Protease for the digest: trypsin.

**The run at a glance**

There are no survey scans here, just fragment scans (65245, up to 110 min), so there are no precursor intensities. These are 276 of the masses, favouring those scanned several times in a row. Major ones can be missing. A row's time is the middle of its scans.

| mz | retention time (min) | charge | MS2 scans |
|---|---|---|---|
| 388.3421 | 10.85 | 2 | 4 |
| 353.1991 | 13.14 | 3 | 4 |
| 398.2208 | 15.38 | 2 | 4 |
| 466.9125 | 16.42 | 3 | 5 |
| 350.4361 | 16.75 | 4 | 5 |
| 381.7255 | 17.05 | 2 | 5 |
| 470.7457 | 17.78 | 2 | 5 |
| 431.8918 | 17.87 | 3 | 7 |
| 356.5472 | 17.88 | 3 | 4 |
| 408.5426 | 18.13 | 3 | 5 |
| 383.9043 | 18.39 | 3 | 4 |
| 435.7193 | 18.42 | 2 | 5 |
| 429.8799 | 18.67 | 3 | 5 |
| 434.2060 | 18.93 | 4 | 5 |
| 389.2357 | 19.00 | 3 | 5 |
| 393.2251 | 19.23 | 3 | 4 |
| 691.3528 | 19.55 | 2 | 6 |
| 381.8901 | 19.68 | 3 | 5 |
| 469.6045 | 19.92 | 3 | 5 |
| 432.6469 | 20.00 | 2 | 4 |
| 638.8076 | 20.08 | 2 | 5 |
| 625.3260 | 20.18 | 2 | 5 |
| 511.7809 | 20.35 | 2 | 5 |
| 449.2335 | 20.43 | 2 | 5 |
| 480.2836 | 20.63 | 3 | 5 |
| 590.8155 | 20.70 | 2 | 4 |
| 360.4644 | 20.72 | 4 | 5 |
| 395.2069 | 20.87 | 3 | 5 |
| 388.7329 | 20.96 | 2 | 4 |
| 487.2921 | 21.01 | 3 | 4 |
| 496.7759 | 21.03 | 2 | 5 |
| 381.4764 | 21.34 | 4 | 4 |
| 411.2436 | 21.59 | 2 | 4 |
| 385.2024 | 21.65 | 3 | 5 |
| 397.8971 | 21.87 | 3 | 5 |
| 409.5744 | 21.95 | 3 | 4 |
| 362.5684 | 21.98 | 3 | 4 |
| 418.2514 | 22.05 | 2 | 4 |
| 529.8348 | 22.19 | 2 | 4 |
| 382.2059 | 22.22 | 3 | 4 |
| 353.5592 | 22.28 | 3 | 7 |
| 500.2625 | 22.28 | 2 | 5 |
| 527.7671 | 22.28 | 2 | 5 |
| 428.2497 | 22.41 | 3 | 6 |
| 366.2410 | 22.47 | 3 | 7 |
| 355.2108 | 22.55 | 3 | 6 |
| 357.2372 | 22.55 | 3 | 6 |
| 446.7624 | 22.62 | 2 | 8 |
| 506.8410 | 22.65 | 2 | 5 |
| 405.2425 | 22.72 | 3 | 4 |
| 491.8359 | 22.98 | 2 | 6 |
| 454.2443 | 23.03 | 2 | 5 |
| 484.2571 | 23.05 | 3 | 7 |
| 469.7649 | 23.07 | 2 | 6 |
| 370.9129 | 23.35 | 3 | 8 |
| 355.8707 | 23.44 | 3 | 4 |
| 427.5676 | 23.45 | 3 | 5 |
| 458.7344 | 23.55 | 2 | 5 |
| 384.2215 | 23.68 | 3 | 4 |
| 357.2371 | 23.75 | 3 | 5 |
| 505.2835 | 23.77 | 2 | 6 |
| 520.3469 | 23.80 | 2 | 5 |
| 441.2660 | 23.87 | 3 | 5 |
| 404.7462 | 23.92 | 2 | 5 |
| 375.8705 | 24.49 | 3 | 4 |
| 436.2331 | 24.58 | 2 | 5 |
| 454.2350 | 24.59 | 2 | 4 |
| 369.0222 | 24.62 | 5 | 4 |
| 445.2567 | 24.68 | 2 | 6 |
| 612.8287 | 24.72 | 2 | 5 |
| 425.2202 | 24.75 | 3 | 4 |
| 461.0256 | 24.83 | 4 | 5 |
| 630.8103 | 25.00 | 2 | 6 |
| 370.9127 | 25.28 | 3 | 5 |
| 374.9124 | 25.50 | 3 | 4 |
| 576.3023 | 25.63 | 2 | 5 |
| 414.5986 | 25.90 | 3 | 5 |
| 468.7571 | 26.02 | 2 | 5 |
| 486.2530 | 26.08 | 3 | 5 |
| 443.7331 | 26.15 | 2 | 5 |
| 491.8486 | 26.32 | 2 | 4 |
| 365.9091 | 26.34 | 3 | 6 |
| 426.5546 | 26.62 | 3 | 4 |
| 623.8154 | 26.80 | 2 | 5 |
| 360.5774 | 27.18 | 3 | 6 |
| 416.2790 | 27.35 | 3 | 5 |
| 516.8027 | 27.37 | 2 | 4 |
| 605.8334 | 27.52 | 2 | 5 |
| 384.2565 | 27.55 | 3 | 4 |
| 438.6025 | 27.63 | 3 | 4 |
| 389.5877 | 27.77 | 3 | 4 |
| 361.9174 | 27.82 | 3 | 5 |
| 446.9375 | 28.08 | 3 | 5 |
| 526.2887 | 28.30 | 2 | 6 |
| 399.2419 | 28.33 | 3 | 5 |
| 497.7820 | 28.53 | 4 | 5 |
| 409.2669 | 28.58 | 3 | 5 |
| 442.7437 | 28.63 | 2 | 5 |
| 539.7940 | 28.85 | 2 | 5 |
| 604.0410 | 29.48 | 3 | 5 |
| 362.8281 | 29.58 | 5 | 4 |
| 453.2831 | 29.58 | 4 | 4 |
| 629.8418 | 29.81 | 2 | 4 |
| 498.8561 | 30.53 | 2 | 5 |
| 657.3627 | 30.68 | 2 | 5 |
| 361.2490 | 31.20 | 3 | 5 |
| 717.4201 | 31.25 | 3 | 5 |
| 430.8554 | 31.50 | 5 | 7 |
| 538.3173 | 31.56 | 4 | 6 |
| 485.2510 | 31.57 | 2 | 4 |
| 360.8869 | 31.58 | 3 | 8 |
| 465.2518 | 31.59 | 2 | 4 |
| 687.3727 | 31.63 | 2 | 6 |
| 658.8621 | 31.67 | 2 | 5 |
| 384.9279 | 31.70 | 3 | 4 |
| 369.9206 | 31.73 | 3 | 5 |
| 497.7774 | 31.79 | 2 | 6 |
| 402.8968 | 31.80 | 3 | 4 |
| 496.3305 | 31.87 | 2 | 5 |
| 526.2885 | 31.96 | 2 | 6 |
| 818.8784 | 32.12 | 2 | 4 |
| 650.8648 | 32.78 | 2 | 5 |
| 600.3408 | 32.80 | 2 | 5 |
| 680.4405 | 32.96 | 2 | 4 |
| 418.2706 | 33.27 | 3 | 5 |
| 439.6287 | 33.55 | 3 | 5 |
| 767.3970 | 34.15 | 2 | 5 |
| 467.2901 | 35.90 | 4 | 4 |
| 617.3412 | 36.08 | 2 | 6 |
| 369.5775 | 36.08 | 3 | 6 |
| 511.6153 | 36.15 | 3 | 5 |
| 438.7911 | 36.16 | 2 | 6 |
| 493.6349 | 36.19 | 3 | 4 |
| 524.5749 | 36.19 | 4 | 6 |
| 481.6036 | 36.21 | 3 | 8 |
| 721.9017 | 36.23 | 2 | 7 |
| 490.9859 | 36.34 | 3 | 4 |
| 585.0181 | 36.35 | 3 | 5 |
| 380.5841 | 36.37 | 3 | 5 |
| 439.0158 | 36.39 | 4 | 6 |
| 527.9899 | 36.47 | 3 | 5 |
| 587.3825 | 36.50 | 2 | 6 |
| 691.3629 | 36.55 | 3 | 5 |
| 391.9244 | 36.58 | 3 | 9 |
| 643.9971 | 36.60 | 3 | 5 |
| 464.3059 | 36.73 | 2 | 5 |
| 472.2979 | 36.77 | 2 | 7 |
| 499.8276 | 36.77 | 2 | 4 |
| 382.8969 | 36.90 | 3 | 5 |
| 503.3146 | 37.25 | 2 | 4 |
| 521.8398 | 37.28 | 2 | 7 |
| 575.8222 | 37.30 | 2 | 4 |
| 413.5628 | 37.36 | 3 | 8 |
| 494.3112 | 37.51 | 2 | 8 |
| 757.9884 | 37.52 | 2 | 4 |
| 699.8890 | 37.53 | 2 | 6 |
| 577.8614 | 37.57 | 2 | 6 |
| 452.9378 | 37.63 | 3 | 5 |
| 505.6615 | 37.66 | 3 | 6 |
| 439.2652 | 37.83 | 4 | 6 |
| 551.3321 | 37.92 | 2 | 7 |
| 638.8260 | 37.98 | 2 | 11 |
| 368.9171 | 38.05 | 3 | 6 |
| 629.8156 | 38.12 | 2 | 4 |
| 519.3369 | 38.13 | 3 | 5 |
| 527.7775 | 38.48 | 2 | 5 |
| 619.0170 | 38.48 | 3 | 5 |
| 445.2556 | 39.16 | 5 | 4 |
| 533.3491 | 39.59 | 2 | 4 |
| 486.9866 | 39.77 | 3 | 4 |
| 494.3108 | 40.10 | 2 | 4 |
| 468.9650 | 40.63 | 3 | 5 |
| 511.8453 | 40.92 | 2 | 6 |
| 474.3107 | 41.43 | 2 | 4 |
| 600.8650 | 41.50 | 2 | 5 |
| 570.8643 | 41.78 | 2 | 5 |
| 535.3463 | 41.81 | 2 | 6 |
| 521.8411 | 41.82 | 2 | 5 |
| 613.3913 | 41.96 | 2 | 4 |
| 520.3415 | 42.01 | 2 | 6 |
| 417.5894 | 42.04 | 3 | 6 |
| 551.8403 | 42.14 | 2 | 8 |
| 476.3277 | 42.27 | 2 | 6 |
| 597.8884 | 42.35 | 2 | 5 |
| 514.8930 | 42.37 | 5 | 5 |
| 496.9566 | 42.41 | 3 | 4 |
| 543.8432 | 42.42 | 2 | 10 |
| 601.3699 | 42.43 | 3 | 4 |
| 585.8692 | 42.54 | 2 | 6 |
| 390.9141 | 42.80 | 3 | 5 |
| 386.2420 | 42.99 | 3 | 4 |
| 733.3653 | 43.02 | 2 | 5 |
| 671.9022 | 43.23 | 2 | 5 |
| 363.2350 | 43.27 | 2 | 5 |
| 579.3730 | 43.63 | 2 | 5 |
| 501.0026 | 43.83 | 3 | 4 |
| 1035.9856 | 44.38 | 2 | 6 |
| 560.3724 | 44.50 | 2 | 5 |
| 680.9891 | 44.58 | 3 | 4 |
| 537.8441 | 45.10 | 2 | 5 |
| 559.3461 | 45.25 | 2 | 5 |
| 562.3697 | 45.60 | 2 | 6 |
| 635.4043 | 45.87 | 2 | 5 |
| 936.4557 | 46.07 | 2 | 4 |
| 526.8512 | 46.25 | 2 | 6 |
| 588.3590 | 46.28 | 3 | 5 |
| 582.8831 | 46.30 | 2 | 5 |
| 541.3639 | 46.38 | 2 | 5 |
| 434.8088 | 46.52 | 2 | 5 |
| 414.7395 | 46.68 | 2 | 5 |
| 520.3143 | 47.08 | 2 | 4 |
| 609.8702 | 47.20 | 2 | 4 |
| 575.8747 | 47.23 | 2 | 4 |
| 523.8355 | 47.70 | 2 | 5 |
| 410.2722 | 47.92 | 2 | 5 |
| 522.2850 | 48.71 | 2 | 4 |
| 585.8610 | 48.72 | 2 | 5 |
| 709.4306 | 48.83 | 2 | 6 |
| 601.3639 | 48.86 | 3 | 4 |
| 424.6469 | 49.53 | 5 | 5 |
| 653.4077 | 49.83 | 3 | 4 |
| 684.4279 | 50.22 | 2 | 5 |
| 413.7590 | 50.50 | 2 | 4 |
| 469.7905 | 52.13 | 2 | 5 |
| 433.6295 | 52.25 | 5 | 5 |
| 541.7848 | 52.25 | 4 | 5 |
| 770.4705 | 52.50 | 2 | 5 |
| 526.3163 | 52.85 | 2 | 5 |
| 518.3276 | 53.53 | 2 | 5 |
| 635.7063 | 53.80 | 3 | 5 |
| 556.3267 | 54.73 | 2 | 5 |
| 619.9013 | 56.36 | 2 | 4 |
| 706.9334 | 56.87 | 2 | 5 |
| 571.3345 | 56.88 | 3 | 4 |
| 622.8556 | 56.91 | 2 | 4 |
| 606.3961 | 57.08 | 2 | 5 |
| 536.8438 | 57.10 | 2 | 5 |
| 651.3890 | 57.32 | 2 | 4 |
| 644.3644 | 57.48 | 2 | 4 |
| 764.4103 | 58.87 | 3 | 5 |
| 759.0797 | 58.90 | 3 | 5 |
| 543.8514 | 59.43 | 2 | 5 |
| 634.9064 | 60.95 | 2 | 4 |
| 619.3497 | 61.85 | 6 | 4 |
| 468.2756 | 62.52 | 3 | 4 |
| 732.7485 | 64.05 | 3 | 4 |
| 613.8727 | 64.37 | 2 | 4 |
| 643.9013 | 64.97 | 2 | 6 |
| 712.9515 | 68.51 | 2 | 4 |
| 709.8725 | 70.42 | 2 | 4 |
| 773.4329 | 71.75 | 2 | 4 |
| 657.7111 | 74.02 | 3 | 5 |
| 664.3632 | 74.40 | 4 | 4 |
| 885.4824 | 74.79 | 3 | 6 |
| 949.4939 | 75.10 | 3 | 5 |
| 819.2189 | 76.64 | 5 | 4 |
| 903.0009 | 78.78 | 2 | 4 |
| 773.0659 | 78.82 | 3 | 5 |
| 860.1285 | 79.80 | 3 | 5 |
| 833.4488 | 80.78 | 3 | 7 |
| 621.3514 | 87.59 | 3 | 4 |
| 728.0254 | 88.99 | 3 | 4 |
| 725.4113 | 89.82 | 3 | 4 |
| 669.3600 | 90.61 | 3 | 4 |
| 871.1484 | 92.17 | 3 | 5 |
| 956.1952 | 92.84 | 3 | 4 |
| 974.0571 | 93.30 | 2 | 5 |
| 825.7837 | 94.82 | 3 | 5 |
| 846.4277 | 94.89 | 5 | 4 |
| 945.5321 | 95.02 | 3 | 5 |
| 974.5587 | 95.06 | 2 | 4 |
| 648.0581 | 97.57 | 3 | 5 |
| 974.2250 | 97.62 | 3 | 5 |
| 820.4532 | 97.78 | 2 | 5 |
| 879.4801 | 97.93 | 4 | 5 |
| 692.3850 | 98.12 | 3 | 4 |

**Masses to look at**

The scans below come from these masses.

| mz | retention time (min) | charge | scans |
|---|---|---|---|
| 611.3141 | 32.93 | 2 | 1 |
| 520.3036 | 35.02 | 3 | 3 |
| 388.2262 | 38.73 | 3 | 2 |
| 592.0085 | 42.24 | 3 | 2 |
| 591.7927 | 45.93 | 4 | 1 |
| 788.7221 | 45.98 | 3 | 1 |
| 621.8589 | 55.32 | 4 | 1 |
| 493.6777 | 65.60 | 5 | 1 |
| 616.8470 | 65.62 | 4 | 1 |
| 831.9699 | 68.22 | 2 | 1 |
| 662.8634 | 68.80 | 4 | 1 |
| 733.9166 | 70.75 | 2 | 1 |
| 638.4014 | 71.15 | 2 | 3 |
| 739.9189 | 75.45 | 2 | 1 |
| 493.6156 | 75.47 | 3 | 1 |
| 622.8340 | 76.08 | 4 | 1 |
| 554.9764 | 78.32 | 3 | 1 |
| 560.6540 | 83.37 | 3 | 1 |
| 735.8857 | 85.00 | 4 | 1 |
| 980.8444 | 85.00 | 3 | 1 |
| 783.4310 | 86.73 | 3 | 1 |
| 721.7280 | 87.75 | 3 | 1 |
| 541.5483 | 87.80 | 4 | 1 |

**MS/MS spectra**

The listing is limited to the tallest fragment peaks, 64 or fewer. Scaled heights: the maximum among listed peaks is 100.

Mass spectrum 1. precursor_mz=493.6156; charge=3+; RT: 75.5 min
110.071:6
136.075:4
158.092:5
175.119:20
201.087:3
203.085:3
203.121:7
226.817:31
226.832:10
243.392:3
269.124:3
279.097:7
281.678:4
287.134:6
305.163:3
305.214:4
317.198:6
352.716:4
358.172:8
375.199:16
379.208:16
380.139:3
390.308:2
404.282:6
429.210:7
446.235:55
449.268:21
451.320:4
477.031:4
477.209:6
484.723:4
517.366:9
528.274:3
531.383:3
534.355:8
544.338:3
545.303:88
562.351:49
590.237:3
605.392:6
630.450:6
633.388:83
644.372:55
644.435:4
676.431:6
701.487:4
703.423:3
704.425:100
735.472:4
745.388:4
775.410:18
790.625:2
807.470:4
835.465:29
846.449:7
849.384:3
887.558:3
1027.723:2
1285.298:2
Annotated peaks: 175.119 = y1 | 375.199 = y3 | 446.235 = y4 | 545.303 = y5 | 644.372 = y6 | 775.410 = y7 | 846.449 = y8 | 449.268 = b2 | 562.351 = b3 | 633.388 = b4 | 704.425 = b5 | 835.465 = b6 | 158.092 = y1-NH3 | 287.134 = y2-NH3 | 358.172 = y3-NH3 | 429.210 = y4-NH3 | 528.274 = y5-NH3 | 379.208 = y7-H2O++ | 544.338 = b3-H2O | 534.355 = a3 | 605.392 = a4 | 676.431 = a5 | 807.470 = a6 | 201.087 = internal-AE | 203.085 = internal-AM | 305.214 = cleaved tag
Suggested sequence: (+304.21)-GSLAAMVVAAER
Confidence: 99%

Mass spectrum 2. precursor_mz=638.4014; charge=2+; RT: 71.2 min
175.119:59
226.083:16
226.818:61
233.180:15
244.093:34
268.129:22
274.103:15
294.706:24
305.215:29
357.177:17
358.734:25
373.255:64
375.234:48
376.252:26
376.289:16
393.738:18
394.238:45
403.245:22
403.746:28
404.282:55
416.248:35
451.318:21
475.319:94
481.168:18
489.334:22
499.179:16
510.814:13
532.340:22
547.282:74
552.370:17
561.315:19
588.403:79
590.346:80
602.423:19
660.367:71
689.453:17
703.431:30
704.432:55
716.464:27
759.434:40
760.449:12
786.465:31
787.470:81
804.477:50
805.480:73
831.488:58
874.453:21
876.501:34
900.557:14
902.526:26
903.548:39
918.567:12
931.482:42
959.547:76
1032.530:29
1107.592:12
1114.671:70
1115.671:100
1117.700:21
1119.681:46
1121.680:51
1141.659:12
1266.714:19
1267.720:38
Annotated peaks: 175.119 = y1 | 373.255 = y3 | 787.470 = y7 | 394.238 = y7++ | 900.557 = y8 | 376.252 = b1 | 489.334 = b2 | 602.423 = b3 | 689.453 = b4 | 903.548 = b6 | 305.215 = cleaved tag
Suggested sequence: (+304.21)-AILSVDVVR
Confidence: 98%

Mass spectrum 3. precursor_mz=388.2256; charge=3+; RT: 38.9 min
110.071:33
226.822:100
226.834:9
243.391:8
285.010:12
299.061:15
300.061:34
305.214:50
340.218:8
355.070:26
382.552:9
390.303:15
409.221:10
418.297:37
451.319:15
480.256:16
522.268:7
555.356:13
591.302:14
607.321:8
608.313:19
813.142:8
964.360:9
Annotated peaks: 409.221 = y3 | 480.256 = y4 | 608.313 = y5 | 418.297 = b1 | 555.356 = b2 | 390.303 = a1 | 382.552 = precursor-NH3+++ | 110.071 = H immonium | 305.214 = cleaved tag
Suggested sequence: (+304.21)-LHQAFSR
Confidence: 98%

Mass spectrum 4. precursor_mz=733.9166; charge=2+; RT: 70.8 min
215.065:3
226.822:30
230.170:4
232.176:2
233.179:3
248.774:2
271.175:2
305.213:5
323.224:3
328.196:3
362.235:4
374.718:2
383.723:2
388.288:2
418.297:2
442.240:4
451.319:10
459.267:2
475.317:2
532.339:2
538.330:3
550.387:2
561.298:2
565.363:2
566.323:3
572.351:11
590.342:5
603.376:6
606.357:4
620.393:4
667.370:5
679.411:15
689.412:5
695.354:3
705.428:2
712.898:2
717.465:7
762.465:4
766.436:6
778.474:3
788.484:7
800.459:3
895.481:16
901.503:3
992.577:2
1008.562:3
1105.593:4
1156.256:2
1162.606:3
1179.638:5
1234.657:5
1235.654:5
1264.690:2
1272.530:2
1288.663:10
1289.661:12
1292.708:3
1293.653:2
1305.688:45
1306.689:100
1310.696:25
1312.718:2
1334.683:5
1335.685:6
Annotated peaks: 459.267 = y4 | 572.351 = y5 | 800.459 = y7 | 901.503 = y8 | 1105.593 = y10 | 362.235 = b1 | 566.323 = b3 | 667.370 = b4 | 766.436 = b5 | 895.481 = b6 | 1008.562 = b7 | 1179.638 = b9 | 1292.708 = b10 | 271.175 = y2-NH3 | 328.196 = y3-NH3 | 442.240 = y4-NH3 | 1162.606 = b9-NH3 | 538.330 = a3 | 305.213 = cleaved tag
Suggested sequence: (+304.21)-GGFTVELNGIR
Confidence: 99%
Likely co-fragmented peptide: (+304.21)-GLDVVPMK(+304.21)/2 at m/z 733.95, with 451.319 = y1 | 475.317 = b2 | 590.342 = b3 | 679.411 = y3 | 689.412 = b4 | 778.474 = y4 | 788.484 = b5 | 992.577 = y6

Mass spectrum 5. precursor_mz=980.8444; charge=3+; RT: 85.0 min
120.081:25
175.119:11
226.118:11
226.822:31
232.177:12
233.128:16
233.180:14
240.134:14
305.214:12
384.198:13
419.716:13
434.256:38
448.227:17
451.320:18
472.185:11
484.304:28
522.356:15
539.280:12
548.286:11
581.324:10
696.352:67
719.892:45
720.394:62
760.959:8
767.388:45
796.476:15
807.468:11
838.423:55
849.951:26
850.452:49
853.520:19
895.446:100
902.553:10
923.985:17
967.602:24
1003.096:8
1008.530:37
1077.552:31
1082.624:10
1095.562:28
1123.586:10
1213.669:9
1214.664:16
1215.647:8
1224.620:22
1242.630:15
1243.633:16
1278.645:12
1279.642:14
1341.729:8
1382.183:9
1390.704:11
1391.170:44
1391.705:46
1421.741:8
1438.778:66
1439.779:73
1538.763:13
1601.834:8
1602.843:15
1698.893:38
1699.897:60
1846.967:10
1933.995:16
Annotated peaks: 175.119 = y1 | 967.602 = y5 | 484.304 = y5++ | 1082.624 = y6 | 1213.669 = y7 | 1341.729 = y8 | 1438.778 = y9 | 719.892 = y9++ | 1601.834 = y10 | 1698.893 = y11 | 849.951 = y11++ | 434.256 = b1 | 581.324 = b2 | 696.352 = b3 | 767.388 = b4 | 838.423 = b5 | 895.446 = b6 | 1008.530 = b7 | 1095.562 = b8 | 1242.630 = b9 | 1421.741 = y9-NH3 | 1077.552 = b8-H2O | 1224.620 = b9-H2O | 226.118 = internal-PQ | 472.185 = internal-PQMD | 120.081 = F immonium | 305.214 = cleaved tag | 720.394 = y9++ 13C | 850.452 = y11++ 13C | 1243.633 = b9 13C | 1439.779 = y9 13C | 1602.843 = y10 13C | 1699.897 = y11 13C
Suggested sequence: (+304.21)-EFDAAGISFPYPQMDVNFK(+304.21)R
Confidence: 99%

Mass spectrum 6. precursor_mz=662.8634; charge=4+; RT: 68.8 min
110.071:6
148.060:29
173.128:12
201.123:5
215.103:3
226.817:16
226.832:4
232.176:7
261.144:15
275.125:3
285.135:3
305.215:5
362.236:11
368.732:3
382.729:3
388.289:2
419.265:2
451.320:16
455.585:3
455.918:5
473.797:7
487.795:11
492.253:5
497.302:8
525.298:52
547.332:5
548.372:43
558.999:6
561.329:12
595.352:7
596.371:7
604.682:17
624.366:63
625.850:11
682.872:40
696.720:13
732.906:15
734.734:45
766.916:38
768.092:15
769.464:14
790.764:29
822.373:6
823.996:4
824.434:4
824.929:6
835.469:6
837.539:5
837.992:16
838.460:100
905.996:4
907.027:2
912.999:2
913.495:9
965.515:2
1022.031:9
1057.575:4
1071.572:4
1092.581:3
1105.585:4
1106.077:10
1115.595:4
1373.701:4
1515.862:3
Annotated peaks: 148.060 = y1 | 261.144 = y2 | 905.996 = y13++ | 362.236 = b1 | 525.298 = b2 | 624.366 = b3 | 838.460 = b5 | 769.464 = b9++ | 837.992 = b10++ | 558.999 = b10+++ | 604.682 = b11+++ | 696.720 = b13+++ | 734.734 = b14+++ | 497.302 = a2 | 596.371 = a3 | 173.128 = internal-SI-CO | 201.123 = internal-SI | 215.103 = internal-VD | 275.125 = internal-HH | 285.135 = internal-HF | 110.071 = H immonium | 305.215 = cleaved tag
Suggested sequence: (+304.21)-GYVVDPLGK(+304.21)HHFENVSIE
Confidence: 99%

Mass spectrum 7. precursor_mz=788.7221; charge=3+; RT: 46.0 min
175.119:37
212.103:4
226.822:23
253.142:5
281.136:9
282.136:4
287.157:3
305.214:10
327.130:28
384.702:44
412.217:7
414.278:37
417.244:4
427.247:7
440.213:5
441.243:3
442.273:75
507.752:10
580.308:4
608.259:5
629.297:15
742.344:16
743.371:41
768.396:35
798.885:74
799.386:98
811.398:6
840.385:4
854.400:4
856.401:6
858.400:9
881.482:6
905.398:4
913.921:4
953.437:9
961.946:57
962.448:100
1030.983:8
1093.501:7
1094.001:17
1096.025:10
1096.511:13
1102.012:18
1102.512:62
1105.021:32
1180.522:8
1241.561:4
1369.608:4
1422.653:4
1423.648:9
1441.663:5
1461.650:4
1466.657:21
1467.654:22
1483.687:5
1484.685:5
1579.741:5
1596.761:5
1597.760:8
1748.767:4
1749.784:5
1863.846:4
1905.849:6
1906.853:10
Annotated peaks: 175.119 = y1 | 417.244 = y3 | 580.308 = y4 | 743.371 = y5 | 858.400 = y6 | 507.752 = y7++ | 629.297 = y9++ | 1483.687 = y11 | 742.344 = y11++ | 1596.761 = y12 | 798.885 = y12++ | 856.401 = y13++ | 961.946 = y15++ | 442.273 = b1 | 768.396 = b4 | 384.702 = b4++ | 881.482 = b5 | 441.243 = b5++ | 811.398 = b11++ | 840.385 = y6-H2O | 1369.608 = y10-NH3 | 1466.657 = y11-NH3 | 1579.741 = y12-NH3 | 1905.849 = y15-NH3 | 953.437 = y15-NH3++ | 414.278 = a1 | 212.103 = internal-PN | 327.130 = internal-PND | 440.213 = internal-PNDI | 305.214 = cleaved tag | 799.386 = y12++ 13C | 962.448 = y15++ 13C | 1467.654 = y11-NH3 13C | 1484.685 = y11 13C | 1597.760 = y12 13C | 1906.853 = y15-NH3 13C
Suggested sequence: (+304.21)-HPNDIPENERDYYLER
Confidence: 99%

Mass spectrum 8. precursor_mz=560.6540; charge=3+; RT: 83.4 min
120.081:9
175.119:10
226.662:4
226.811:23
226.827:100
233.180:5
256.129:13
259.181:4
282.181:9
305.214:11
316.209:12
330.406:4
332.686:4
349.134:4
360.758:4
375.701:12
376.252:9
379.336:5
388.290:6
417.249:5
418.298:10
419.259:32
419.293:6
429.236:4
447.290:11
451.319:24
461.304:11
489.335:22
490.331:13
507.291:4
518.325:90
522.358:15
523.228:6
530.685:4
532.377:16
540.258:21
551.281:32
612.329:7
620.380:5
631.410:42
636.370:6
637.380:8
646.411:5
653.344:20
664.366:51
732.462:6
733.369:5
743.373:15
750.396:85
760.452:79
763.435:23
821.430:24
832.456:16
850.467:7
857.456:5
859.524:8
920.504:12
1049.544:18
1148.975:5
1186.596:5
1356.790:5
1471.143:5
Annotated peaks: 175.119 = y1 | 540.258 = y4 | 653.344 = y5 | 750.396 = y6 | 375.701 = y6++ | 821.430 = y7 | 920.504 = y8 | 1049.544 = y9 | 419.259 = b1 | 518.325 = b2 | 631.410 = b3 | 760.452 = b4 | 859.524 = b5 | 523.228 = y4-NH3 | 733.369 = y6-NH3 | 1356.790 = b10-H2O | 490.331 = a2 | 732.462 = a4 | 282.181 = internal-APL | 305.214 = cleaved tag
Suggested sequence: (+304.21)-NVIEVAPLAYMR
Confidence: 99%

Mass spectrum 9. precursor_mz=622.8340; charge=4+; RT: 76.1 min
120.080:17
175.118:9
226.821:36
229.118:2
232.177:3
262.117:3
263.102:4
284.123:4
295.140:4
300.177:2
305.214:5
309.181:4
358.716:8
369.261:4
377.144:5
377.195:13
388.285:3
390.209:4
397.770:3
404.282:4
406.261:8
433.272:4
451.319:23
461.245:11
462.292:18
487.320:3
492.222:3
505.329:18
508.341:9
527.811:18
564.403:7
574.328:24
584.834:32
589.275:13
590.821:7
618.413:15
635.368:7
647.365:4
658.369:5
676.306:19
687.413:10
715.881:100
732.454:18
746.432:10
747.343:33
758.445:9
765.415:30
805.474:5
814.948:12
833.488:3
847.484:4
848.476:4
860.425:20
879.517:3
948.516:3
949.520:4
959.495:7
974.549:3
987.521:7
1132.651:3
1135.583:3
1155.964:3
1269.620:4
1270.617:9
Annotated peaks: 175.118 = y1 | 377.195 = y3 | 492.222 = y4 | 589.275 = y5 | 295.140 = y5++ | 676.306 = y6 | 747.343 = y7 | 860.425 = y8 | 959.495 = y9 | 369.261 = b1++ | 397.770 = b2++ | 462.292 = b3++ | 527.811 = b4++ | 584.834 = b5++ | 658.369 = b6++ | 715.881 = b7++ | 765.415 = b8++ | 814.948 = b9++ | 262.117 = internal-NF | 263.102 = internal-FD | 284.123 = internal-PDA | 377.144 = internal-NFD | 120.080 = F immonium | 305.214 = cleaved tag
Suggested sequence: (+304.21)-K(+304.21)GEMNFDVVIASPDAMR
Confidence: 99%

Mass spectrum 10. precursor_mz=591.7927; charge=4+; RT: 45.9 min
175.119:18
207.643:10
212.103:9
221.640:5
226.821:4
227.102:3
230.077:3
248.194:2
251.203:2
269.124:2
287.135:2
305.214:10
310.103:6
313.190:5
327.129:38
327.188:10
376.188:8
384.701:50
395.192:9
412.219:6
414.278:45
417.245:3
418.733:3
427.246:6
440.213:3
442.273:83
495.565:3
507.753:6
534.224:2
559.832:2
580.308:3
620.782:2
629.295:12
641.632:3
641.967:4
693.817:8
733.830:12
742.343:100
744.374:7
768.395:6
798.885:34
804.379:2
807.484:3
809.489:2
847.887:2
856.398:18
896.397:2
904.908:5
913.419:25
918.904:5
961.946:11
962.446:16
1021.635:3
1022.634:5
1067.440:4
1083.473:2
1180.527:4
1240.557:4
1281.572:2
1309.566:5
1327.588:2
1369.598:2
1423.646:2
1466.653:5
The same neutral mass as scan 7, at another charge and at about the same time. Shared peaks include that scan's y3, y4, y7++, y9++, y11++, y12++, y13++ and y15++.
Annotated peaks: 175.119 = y1 | 417.245 = y3 | 580.308 = y4 | 507.753 = y7++ | 629.295 = y9++ | 693.817 = y10++ | 742.343 = y11++ | 798.885 = y12++ | 856.398 = y13++ | 913.419 = y14++ | 961.946 = y15++ | 641.632 = y15+++ | 442.273 = b1 | 221.640 = b1++ | 327.188 = b3++ | 768.395 = b4 | 384.701 = b4++ | 287.135 = y2-NH3 | 1240.557 = y9-NH3 | 620.782 = y9-NH3++ | 1369.598 = y10-NH3 | 1466.653 = y11-NH3 | 733.830 = y11-NH3++ | 847.887 = y13-NH3++ | 904.908 = y14-NH3++ | 376.188 = b4-NH3++ | 414.278 = a1 | 212.103 = internal-PN | 227.102 = internal-PE | 230.077 = internal-ND | 327.129 = internal-PND | 440.213 = internal-PNDI | 305.214 = cleaved tag | 641.967 = y15+++ 13C | 962.446 = y15++ 13C
Suggested sequence: (+304.21)-HPNDIPENERDYYLER
Confidence: 99%

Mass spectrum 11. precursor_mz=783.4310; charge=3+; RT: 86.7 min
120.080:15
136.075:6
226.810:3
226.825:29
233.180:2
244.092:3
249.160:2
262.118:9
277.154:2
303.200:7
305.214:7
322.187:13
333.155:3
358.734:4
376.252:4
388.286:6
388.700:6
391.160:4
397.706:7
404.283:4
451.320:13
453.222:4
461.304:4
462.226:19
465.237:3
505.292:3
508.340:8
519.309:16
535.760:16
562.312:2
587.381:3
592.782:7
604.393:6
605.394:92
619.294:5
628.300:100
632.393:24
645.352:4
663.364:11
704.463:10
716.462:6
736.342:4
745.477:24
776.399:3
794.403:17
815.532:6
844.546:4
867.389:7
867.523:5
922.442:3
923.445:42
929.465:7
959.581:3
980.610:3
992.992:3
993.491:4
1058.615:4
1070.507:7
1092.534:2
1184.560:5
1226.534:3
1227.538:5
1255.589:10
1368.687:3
Annotated peaks: 451.320 = y1 | 508.340 = y2 | 605.394 = y3 | 303.200 = y3++ | 704.463 = y4 | 867.523 = y5 | 980.610 = y6 | 376.252 = b1 | 505.292 = b2 | 562.312 = b3 | 663.364 = b4 | 794.403 = b5 | 923.445 = b6 | 1070.507 = b7 | 1184.560 = b8 | 1255.589 = b9 | 1368.687 = b10 | 587.381 = y3-H2O | 645.352 = b4-H2O | 776.399 = b5-H2O | 249.160 = internal-LY-CO | 262.118 = internal-FN | 277.154 = internal-LY | 333.155 = internal-FNA | 391.160 = internal-EFN | 120.080 = F immonium | 136.075 = Y immonium | 305.214 = cleaved tag
Suggested sequence: (+304.21)-AEGTMEFNALLYVPGK(+304.21)
Confidence: 99%

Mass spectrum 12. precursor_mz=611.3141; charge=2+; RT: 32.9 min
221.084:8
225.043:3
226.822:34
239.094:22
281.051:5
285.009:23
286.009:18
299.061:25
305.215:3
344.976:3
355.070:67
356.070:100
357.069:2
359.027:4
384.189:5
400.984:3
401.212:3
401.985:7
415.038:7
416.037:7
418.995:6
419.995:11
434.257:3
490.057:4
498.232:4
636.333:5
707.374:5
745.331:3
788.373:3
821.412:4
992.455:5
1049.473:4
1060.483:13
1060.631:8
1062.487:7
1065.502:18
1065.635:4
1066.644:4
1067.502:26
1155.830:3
Annotated peaks: 401.212 = y3 | 788.373 = y7 | 434.257 = b1 | 636.333 = b3 | 707.374 = b4 | 821.412 = b5 | 384.189 = y3-NH3 | 498.232 = y4-NH3 | 305.215 = cleaved tag
Suggested sequence: (+304.21)-EMAANPER
Confidence: 90%

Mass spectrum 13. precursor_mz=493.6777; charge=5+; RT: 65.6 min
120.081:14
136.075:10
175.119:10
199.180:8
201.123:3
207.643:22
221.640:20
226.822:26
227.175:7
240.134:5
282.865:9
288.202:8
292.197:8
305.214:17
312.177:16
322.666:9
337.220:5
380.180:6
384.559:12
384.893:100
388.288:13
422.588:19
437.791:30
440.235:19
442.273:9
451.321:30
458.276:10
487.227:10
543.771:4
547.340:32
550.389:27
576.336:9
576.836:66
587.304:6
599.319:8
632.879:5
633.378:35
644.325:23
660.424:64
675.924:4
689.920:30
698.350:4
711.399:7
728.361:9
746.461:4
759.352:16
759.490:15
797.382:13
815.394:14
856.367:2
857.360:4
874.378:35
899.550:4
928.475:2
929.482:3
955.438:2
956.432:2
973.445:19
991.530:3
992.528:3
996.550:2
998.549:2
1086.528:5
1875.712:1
Annotated peaks: 175.119 = y1 | 312.177 = y2 | 440.235 = y3 | 587.304 = y4 | 644.325 = y5 | 322.666 = y5++ | 759.352 = y6 | 380.180 = y6++ | 874.378 = y7 | 973.445 = y8 | 487.227 = y8++ | 1086.528 = y9 | 543.771 = y9++ | 442.273 = b1 | 221.640 = b1++ | 437.791 = b2++ | 292.197 = b2+++ | 576.836 = b4++ | 384.893 = b4+++ | 633.378 = b5++ | 422.588 = b5+++ | 689.920 = b6++ | 746.461 = b7++ | 856.367 = y7-H2O | 857.360 = y7-NH3 | 955.438 = y8-H2O | 199.180 = internal-LL-CO | 227.175 = internal-LL | 711.399 = internal-K(+304.21)YD | 120.081 = F immonium | 136.075 = Y immonium | 305.214 = cleaved tag | 956.432 = y8-H2O 13C
Suggested sequence: (+304.21)-HK(+304.21)YDLLIVDDGFQHR
Confidence: 99%

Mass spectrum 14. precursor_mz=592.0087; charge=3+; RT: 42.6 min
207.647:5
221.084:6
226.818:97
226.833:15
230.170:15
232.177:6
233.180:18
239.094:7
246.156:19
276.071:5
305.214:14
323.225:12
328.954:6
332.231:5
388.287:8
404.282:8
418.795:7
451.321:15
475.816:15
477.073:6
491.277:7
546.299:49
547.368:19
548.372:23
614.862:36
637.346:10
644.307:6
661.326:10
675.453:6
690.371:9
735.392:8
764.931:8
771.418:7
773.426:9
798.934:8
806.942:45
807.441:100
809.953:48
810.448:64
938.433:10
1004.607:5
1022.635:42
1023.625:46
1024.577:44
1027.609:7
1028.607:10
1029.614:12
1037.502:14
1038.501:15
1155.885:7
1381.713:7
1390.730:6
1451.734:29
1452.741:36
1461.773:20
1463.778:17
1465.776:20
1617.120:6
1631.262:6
Annotated peaks: 246.156 = y2 | 546.299 = y5 | 661.326 = y6 | 938.433 = y8 | 1037.502 = y9 | 418.795 = b2++ | 475.816 = b3++ | 614.862 = b5++ | 764.931 = b8++ | 305.214 = cleaved tag | 1038.501 = y9 13C
Suggested sequence: (+304.21)-K(+304.21)VNYN(+0.98)VSNAR
Confidence: 99%

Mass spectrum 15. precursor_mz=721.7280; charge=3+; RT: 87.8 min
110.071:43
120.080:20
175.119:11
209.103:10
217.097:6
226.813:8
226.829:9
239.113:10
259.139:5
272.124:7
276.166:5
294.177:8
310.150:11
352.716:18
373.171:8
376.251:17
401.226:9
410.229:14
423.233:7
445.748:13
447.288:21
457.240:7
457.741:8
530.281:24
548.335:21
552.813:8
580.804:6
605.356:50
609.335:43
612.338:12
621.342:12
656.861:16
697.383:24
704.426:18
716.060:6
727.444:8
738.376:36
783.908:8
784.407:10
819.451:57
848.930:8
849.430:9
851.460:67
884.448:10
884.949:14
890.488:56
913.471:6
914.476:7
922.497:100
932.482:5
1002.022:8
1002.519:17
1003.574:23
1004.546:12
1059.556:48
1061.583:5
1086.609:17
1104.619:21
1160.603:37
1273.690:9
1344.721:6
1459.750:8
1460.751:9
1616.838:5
Annotated peaks: 175.119 = y1 | 276.166 = y2 | 609.335 = y5 | 738.376 = y6 | 851.460 = y7 | 922.497 = y8 | 1059.556 = y9 | 530.281 = y9++ | 1160.603 = y10 | 580.804 = y10++ | 1273.690 = y11 | 1344.721 = y12 | 1459.750 = y13 | 376.251 = b1 | 447.288 = b2 | 548.335 = b3 | 605.356 = b4 | 704.426 = b5 | 819.451 = b6 | 890.488 = b7 | 1003.574 = b8 | 1104.619 = b9 | 621.342 = b10++ | 656.861 = b11++ | 259.139 = y2-NH3 | 1086.609 = b9-H2O | 612.338 = b10-H2O++ | 209.103 = internal-HA | 239.113 = internal-TH | 272.124 = internal-GVD | 310.150 = internal-THA | 373.171 = internal-TGVD | 423.233 = internal-ALTH | 110.071 = H immonium | 1460.751 = y13 13C
Suggested sequence: (+304.21)-AATGVDALTHAIEGYITR
Confidence: 99%

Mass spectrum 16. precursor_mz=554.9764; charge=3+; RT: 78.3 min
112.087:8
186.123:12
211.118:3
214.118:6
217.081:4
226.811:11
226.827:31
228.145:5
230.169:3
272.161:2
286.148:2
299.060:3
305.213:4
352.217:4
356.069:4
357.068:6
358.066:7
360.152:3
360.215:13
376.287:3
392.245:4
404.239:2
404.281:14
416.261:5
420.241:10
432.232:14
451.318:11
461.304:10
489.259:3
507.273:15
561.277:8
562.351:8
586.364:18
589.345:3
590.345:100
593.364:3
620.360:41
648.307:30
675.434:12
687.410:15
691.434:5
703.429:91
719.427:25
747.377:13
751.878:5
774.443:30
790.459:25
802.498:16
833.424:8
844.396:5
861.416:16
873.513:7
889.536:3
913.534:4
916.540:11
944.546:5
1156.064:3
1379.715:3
Annotated peaks: nothing assigned
Suggested sequence: no confident match

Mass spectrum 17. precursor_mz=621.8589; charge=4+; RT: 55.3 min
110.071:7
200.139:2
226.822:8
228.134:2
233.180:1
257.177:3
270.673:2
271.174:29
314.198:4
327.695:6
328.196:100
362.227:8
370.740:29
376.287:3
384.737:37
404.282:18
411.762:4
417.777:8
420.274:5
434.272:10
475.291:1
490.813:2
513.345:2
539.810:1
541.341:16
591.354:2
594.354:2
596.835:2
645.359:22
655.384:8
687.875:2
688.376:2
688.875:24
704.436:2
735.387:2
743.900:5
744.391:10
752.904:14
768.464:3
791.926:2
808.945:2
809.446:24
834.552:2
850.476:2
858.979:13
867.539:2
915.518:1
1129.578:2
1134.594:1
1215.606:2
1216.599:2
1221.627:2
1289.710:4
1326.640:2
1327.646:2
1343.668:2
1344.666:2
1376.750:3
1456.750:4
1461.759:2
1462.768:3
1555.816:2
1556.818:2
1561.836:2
Annotated peaks: 834.552 = y4 | 417.777 = y4++ | 475.291 = y5++ | 539.810 = y6++ | 596.835 = y7++ | 1289.710 = y8 | 645.359 = y8++ | 1376.750 = y9 | 688.875 = y9++ | 752.904 = y10++ | 809.446 = y11++ | 858.979 = y12++ | 915.518 = y13++ | 404.282 = b1 | 541.341 = b2 | 271.174 = b2++ | 655.384 = b3 | 328.196 = b3++ | 768.464 = b4 | 384.737 = b4++ | 867.539 = b5 | 434.272 = b5++ | 490.813 = b6++ | 704.436 = y3-NH3 | 743.900 = y10-H2O++ | 744.391 = y10-NH3++ | 376.287 = a1 | 513.345 = a2 | 200.139 = internal-NI-CO | 228.134 = internal-NI | 110.071 = H immonium
Suggested sequence: (+304.21)-VHNIVLQSPNEDLNK(+304.21)R
Confidence: 99%

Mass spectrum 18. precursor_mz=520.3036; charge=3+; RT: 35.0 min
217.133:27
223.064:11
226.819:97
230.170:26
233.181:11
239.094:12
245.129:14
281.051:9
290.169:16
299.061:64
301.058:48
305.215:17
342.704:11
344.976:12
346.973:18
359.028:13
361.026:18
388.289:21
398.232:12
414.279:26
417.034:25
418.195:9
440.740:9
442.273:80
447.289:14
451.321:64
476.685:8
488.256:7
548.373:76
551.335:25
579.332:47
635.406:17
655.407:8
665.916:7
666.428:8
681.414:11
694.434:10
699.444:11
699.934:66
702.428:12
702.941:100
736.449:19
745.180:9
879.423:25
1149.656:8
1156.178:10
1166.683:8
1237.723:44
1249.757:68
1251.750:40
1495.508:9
Annotated peaks: 451.321 = y1 | 548.373 = y2 | 635.406 = y3 | 736.449 = y4 | 442.273 = b1 | 579.332 = b2 | 290.169 = b2++ | 414.279 = a1 | 551.335 = a2 | 305.215 = cleaved tag
Suggested sequence: (+304.21)-HHPFTSPK(+304.21)
Confidence: 99%

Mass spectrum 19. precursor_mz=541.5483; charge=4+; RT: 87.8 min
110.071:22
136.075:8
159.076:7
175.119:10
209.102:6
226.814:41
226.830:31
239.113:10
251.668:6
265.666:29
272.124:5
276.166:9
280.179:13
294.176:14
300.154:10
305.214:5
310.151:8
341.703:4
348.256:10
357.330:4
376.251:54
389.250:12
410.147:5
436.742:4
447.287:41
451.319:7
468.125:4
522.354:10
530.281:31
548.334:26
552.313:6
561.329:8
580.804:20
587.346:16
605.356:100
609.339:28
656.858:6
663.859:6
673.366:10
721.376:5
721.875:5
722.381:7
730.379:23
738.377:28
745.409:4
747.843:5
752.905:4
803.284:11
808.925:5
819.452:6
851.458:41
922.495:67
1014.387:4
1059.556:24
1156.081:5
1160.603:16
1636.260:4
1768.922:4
Same neutral mass as scan 15, in a different charge state and at about the same time. Recurring here: scan 15's y5, y6, y7, y8, y9, y9++, y10 and y10++.
Annotated peaks: 175.119 = y1 | 276.166 = y2 | 389.250 = y3 | 552.313 = y4 | 609.339 = y5 | 738.377 = y6 | 851.458 = y7 | 922.495 = y8 | 1059.556 = y9 | 530.281 = y9++ | 1160.603 = y10 | 580.804 = y10++ | 730.379 = y13++ | 376.251 = b1 | 447.287 = b2 | 548.334 = b3 | 605.356 = b4 | 819.452 = b6 | 656.858 = b11++ | 663.859 = y12-H2O++ | 721.376 = y13-H2O++ | 587.346 = b4-H2O | 348.256 = a1 | 159.076 = internal-TG | 209.102 = internal-HA | 239.113 = internal-TH | 272.124 = internal-GVD | 300.154 = internal-DAL | 310.151 = internal-THA | 110.071 = H immonium | 136.075 = Y immonium | 305.214 = cleaved tag | 721.875 = y13-H2O++ 13C | 722.381 = y13-H2O++ 13C2
Suggested sequence: (+304.21)-AATGVDALTHAIEGYITR
Confidence: 99%

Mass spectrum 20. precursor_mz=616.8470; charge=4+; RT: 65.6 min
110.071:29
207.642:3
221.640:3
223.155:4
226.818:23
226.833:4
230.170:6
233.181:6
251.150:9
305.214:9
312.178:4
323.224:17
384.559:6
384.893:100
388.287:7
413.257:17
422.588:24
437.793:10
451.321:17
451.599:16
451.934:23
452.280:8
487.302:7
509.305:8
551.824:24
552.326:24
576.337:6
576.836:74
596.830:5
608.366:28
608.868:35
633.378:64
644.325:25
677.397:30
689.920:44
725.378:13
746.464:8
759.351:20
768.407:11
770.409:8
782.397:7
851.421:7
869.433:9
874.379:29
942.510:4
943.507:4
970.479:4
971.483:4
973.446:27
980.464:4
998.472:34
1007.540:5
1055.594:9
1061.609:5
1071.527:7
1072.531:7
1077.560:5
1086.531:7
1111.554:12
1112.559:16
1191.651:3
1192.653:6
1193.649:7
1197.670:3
The same neutral mass as scan 13, in a different charge state and at about the same time. The peaks in common include that scan's b6++, b7++, y2, y5, y6, y7, y8 and y9.
Annotated peaks: 312.178 = y2 | 644.325 = y5 | 759.351 = y6 | 874.379 = y7 | 973.446 = y8 | 1086.531 = y9 | 221.640 = b1++ | 437.793 = b2++ | 576.836 = b4++ | 384.893 = b4+++ | 633.378 = b5++ | 422.588 = b5+++ | 689.920 = b6++ | 746.464 = b7++ | 110.071 = H immonium | 305.214 = cleaved tag
Suggested sequence: (+304.21)-HK(+304.21)YDLLIVDDGFQHR
Confidence: 99%

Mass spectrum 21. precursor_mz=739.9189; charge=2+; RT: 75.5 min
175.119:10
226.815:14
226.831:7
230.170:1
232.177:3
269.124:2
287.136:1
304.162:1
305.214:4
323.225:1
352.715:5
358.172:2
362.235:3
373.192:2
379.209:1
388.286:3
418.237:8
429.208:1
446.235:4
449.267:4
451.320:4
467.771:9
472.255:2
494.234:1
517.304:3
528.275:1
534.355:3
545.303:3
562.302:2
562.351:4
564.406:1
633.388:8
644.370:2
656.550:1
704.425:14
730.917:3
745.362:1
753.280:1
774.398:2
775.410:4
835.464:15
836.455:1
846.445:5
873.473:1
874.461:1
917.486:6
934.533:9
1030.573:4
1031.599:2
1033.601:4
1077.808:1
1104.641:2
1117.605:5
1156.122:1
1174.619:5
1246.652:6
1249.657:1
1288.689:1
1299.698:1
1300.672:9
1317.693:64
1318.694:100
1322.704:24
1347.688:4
Same neutral mass as scan 1, at another charge and at about the same time. Shared peaks include scan 1's b5, b6, y1, y4, y5, y6, y7 and y8.
Annotated peaks: 175.119 = y1 | 304.162 = y2 | 446.235 = y4 | 545.303 = y5 | 644.370 = y6 | 775.410 = y7 | 846.445 = y8 | 917.486 = y9 | 1030.573 = y10 | 1117.605 = y11 | 362.235 = b1 | 449.267 = b2 | 562.351 = b3 | 633.388 = b4 | 704.425 = b5 | 835.464 = b6 | 934.533 = b7 | 1033.601 = b8 | 1104.641 = b9 | 287.136 = y2-NH3 | 358.172 = y3-NH3 | 429.208 = y4-NH3 | 528.275 = y5-NH3 | 534.355 = a3 | 730.917 = precursor-H2O++ | 373.192 = internal-AAMV | 305.214 = cleaved tag
Suggested sequence: (+304.21)-GSLAAMVVAAER
Confidence: 99%

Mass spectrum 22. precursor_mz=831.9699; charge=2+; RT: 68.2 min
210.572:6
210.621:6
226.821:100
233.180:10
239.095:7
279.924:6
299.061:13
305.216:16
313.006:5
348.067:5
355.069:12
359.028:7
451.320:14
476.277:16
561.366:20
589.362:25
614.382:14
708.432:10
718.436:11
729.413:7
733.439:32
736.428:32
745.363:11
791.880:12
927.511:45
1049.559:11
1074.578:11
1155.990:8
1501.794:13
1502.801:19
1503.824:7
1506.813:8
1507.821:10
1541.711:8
Annotated peaks: 451.320 = y1 | 614.382 = y2 | 729.413 = y3 | 927.511 = y5 | 1074.578 = y6 | 476.277 = b2 | 589.362 = b3 | 736.428 = b4 | 1049.559 = b7 | 561.366 = a3 | 708.432 = a4 | 305.216 = cleaved tag
Suggested sequence: (+304.21)-GNIFPTDYK(+304.21)
Confidence: 99%

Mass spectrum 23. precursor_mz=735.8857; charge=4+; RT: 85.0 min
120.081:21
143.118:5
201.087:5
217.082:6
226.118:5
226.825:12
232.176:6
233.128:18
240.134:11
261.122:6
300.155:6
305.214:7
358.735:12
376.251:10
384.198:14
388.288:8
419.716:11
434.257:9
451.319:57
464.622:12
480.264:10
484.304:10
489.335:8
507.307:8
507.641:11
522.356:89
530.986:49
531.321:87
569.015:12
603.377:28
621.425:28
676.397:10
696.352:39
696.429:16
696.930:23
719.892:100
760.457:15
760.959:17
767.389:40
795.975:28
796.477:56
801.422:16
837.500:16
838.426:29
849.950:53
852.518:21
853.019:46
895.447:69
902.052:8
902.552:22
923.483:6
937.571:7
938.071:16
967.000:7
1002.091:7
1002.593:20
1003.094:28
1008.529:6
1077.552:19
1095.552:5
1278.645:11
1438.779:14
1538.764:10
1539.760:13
Same neutral mass as scan 5, at another charge and at about the same time. Shared peaks include that scan's b4, b5, b6, b7, y5++, y9, y9++ and y11++.
Annotated peaks: 484.304 = y5++ | 1438.779 = y9 | 719.892 = y9++ | 480.264 = y9+++ | 801.422 = y10++ | 849.950 = y11++ | 923.483 = y12++ | 967.000 = y13++ | 434.257 = b1 | 696.352 = b3 | 767.389 = b4 | 838.426 = b5 | 895.447 = b6 | 1008.529 = b7 | 1077.552 = b8-H2O | 120.081 = F immonium | 305.214 = cleaved tag
Suggested sequence: (+304.21)-EFDAAGISFPYPQMDVNFK(+304.21)R
Confidence: 99%

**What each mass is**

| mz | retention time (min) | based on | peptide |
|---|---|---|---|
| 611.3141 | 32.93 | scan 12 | (+304.21)-EMAANPER |
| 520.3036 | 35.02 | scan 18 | (+304.21)-HHPFTSPK(+304.21) |
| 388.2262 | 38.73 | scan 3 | (+304.21)-LHQAFSR |
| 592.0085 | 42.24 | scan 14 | (+304.21)-K(+304.21)VNYN(+0.98)VSNAR |
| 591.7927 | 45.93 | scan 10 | (+304.21)-HPNDIPENERDYYLER |
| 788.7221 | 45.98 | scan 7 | (+304.21)-HPNDIPENERDYYLER |
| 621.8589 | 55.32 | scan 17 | (+304.21)-VHNIVLQSPNEDLNK(+304.21)R |
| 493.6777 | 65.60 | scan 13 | (+304.21)-HK(+304.21)YDLLIVDDGFQHR |
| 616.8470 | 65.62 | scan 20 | (+304.21)-HK(+304.21)YDLLIVDDGFQHR |
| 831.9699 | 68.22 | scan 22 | (+304.21)-GNIFPTDYK(+304.21) |
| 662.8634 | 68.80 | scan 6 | (+304.21)-GYVVDPLGK(+304.21)HHFENVSIE |
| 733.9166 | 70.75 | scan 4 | (+304.21)-GGFTVELNGIR |
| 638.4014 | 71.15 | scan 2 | (+304.21)-AILSVDVVR |
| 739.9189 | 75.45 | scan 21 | (+304.21)-GSLAAMVVAAER |
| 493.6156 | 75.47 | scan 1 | (+304.21)-GSLAAMVVAAER |
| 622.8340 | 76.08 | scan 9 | (+304.21)-K(+304.21)GEMNFDVVIASPDAMR |
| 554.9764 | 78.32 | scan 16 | unknown |
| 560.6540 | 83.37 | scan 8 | (+304.21)-NVIEVAPLAYMR |
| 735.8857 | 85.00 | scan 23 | (+304.21)-EFDAAGISFPYPQMDVNFK(+304.21)R |
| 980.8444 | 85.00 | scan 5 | (+304.21)-EFDAAGISFPYPQMDVNFK(+304.21)R |
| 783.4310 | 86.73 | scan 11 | (+304.21)-AEGTMEFNALLYVPGK(+304.21) |
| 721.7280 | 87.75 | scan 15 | (+304.21)-AATGVDALTHAIEGYITR |
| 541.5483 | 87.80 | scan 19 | (+304.21)-AATGVDALTHAIEGYITR |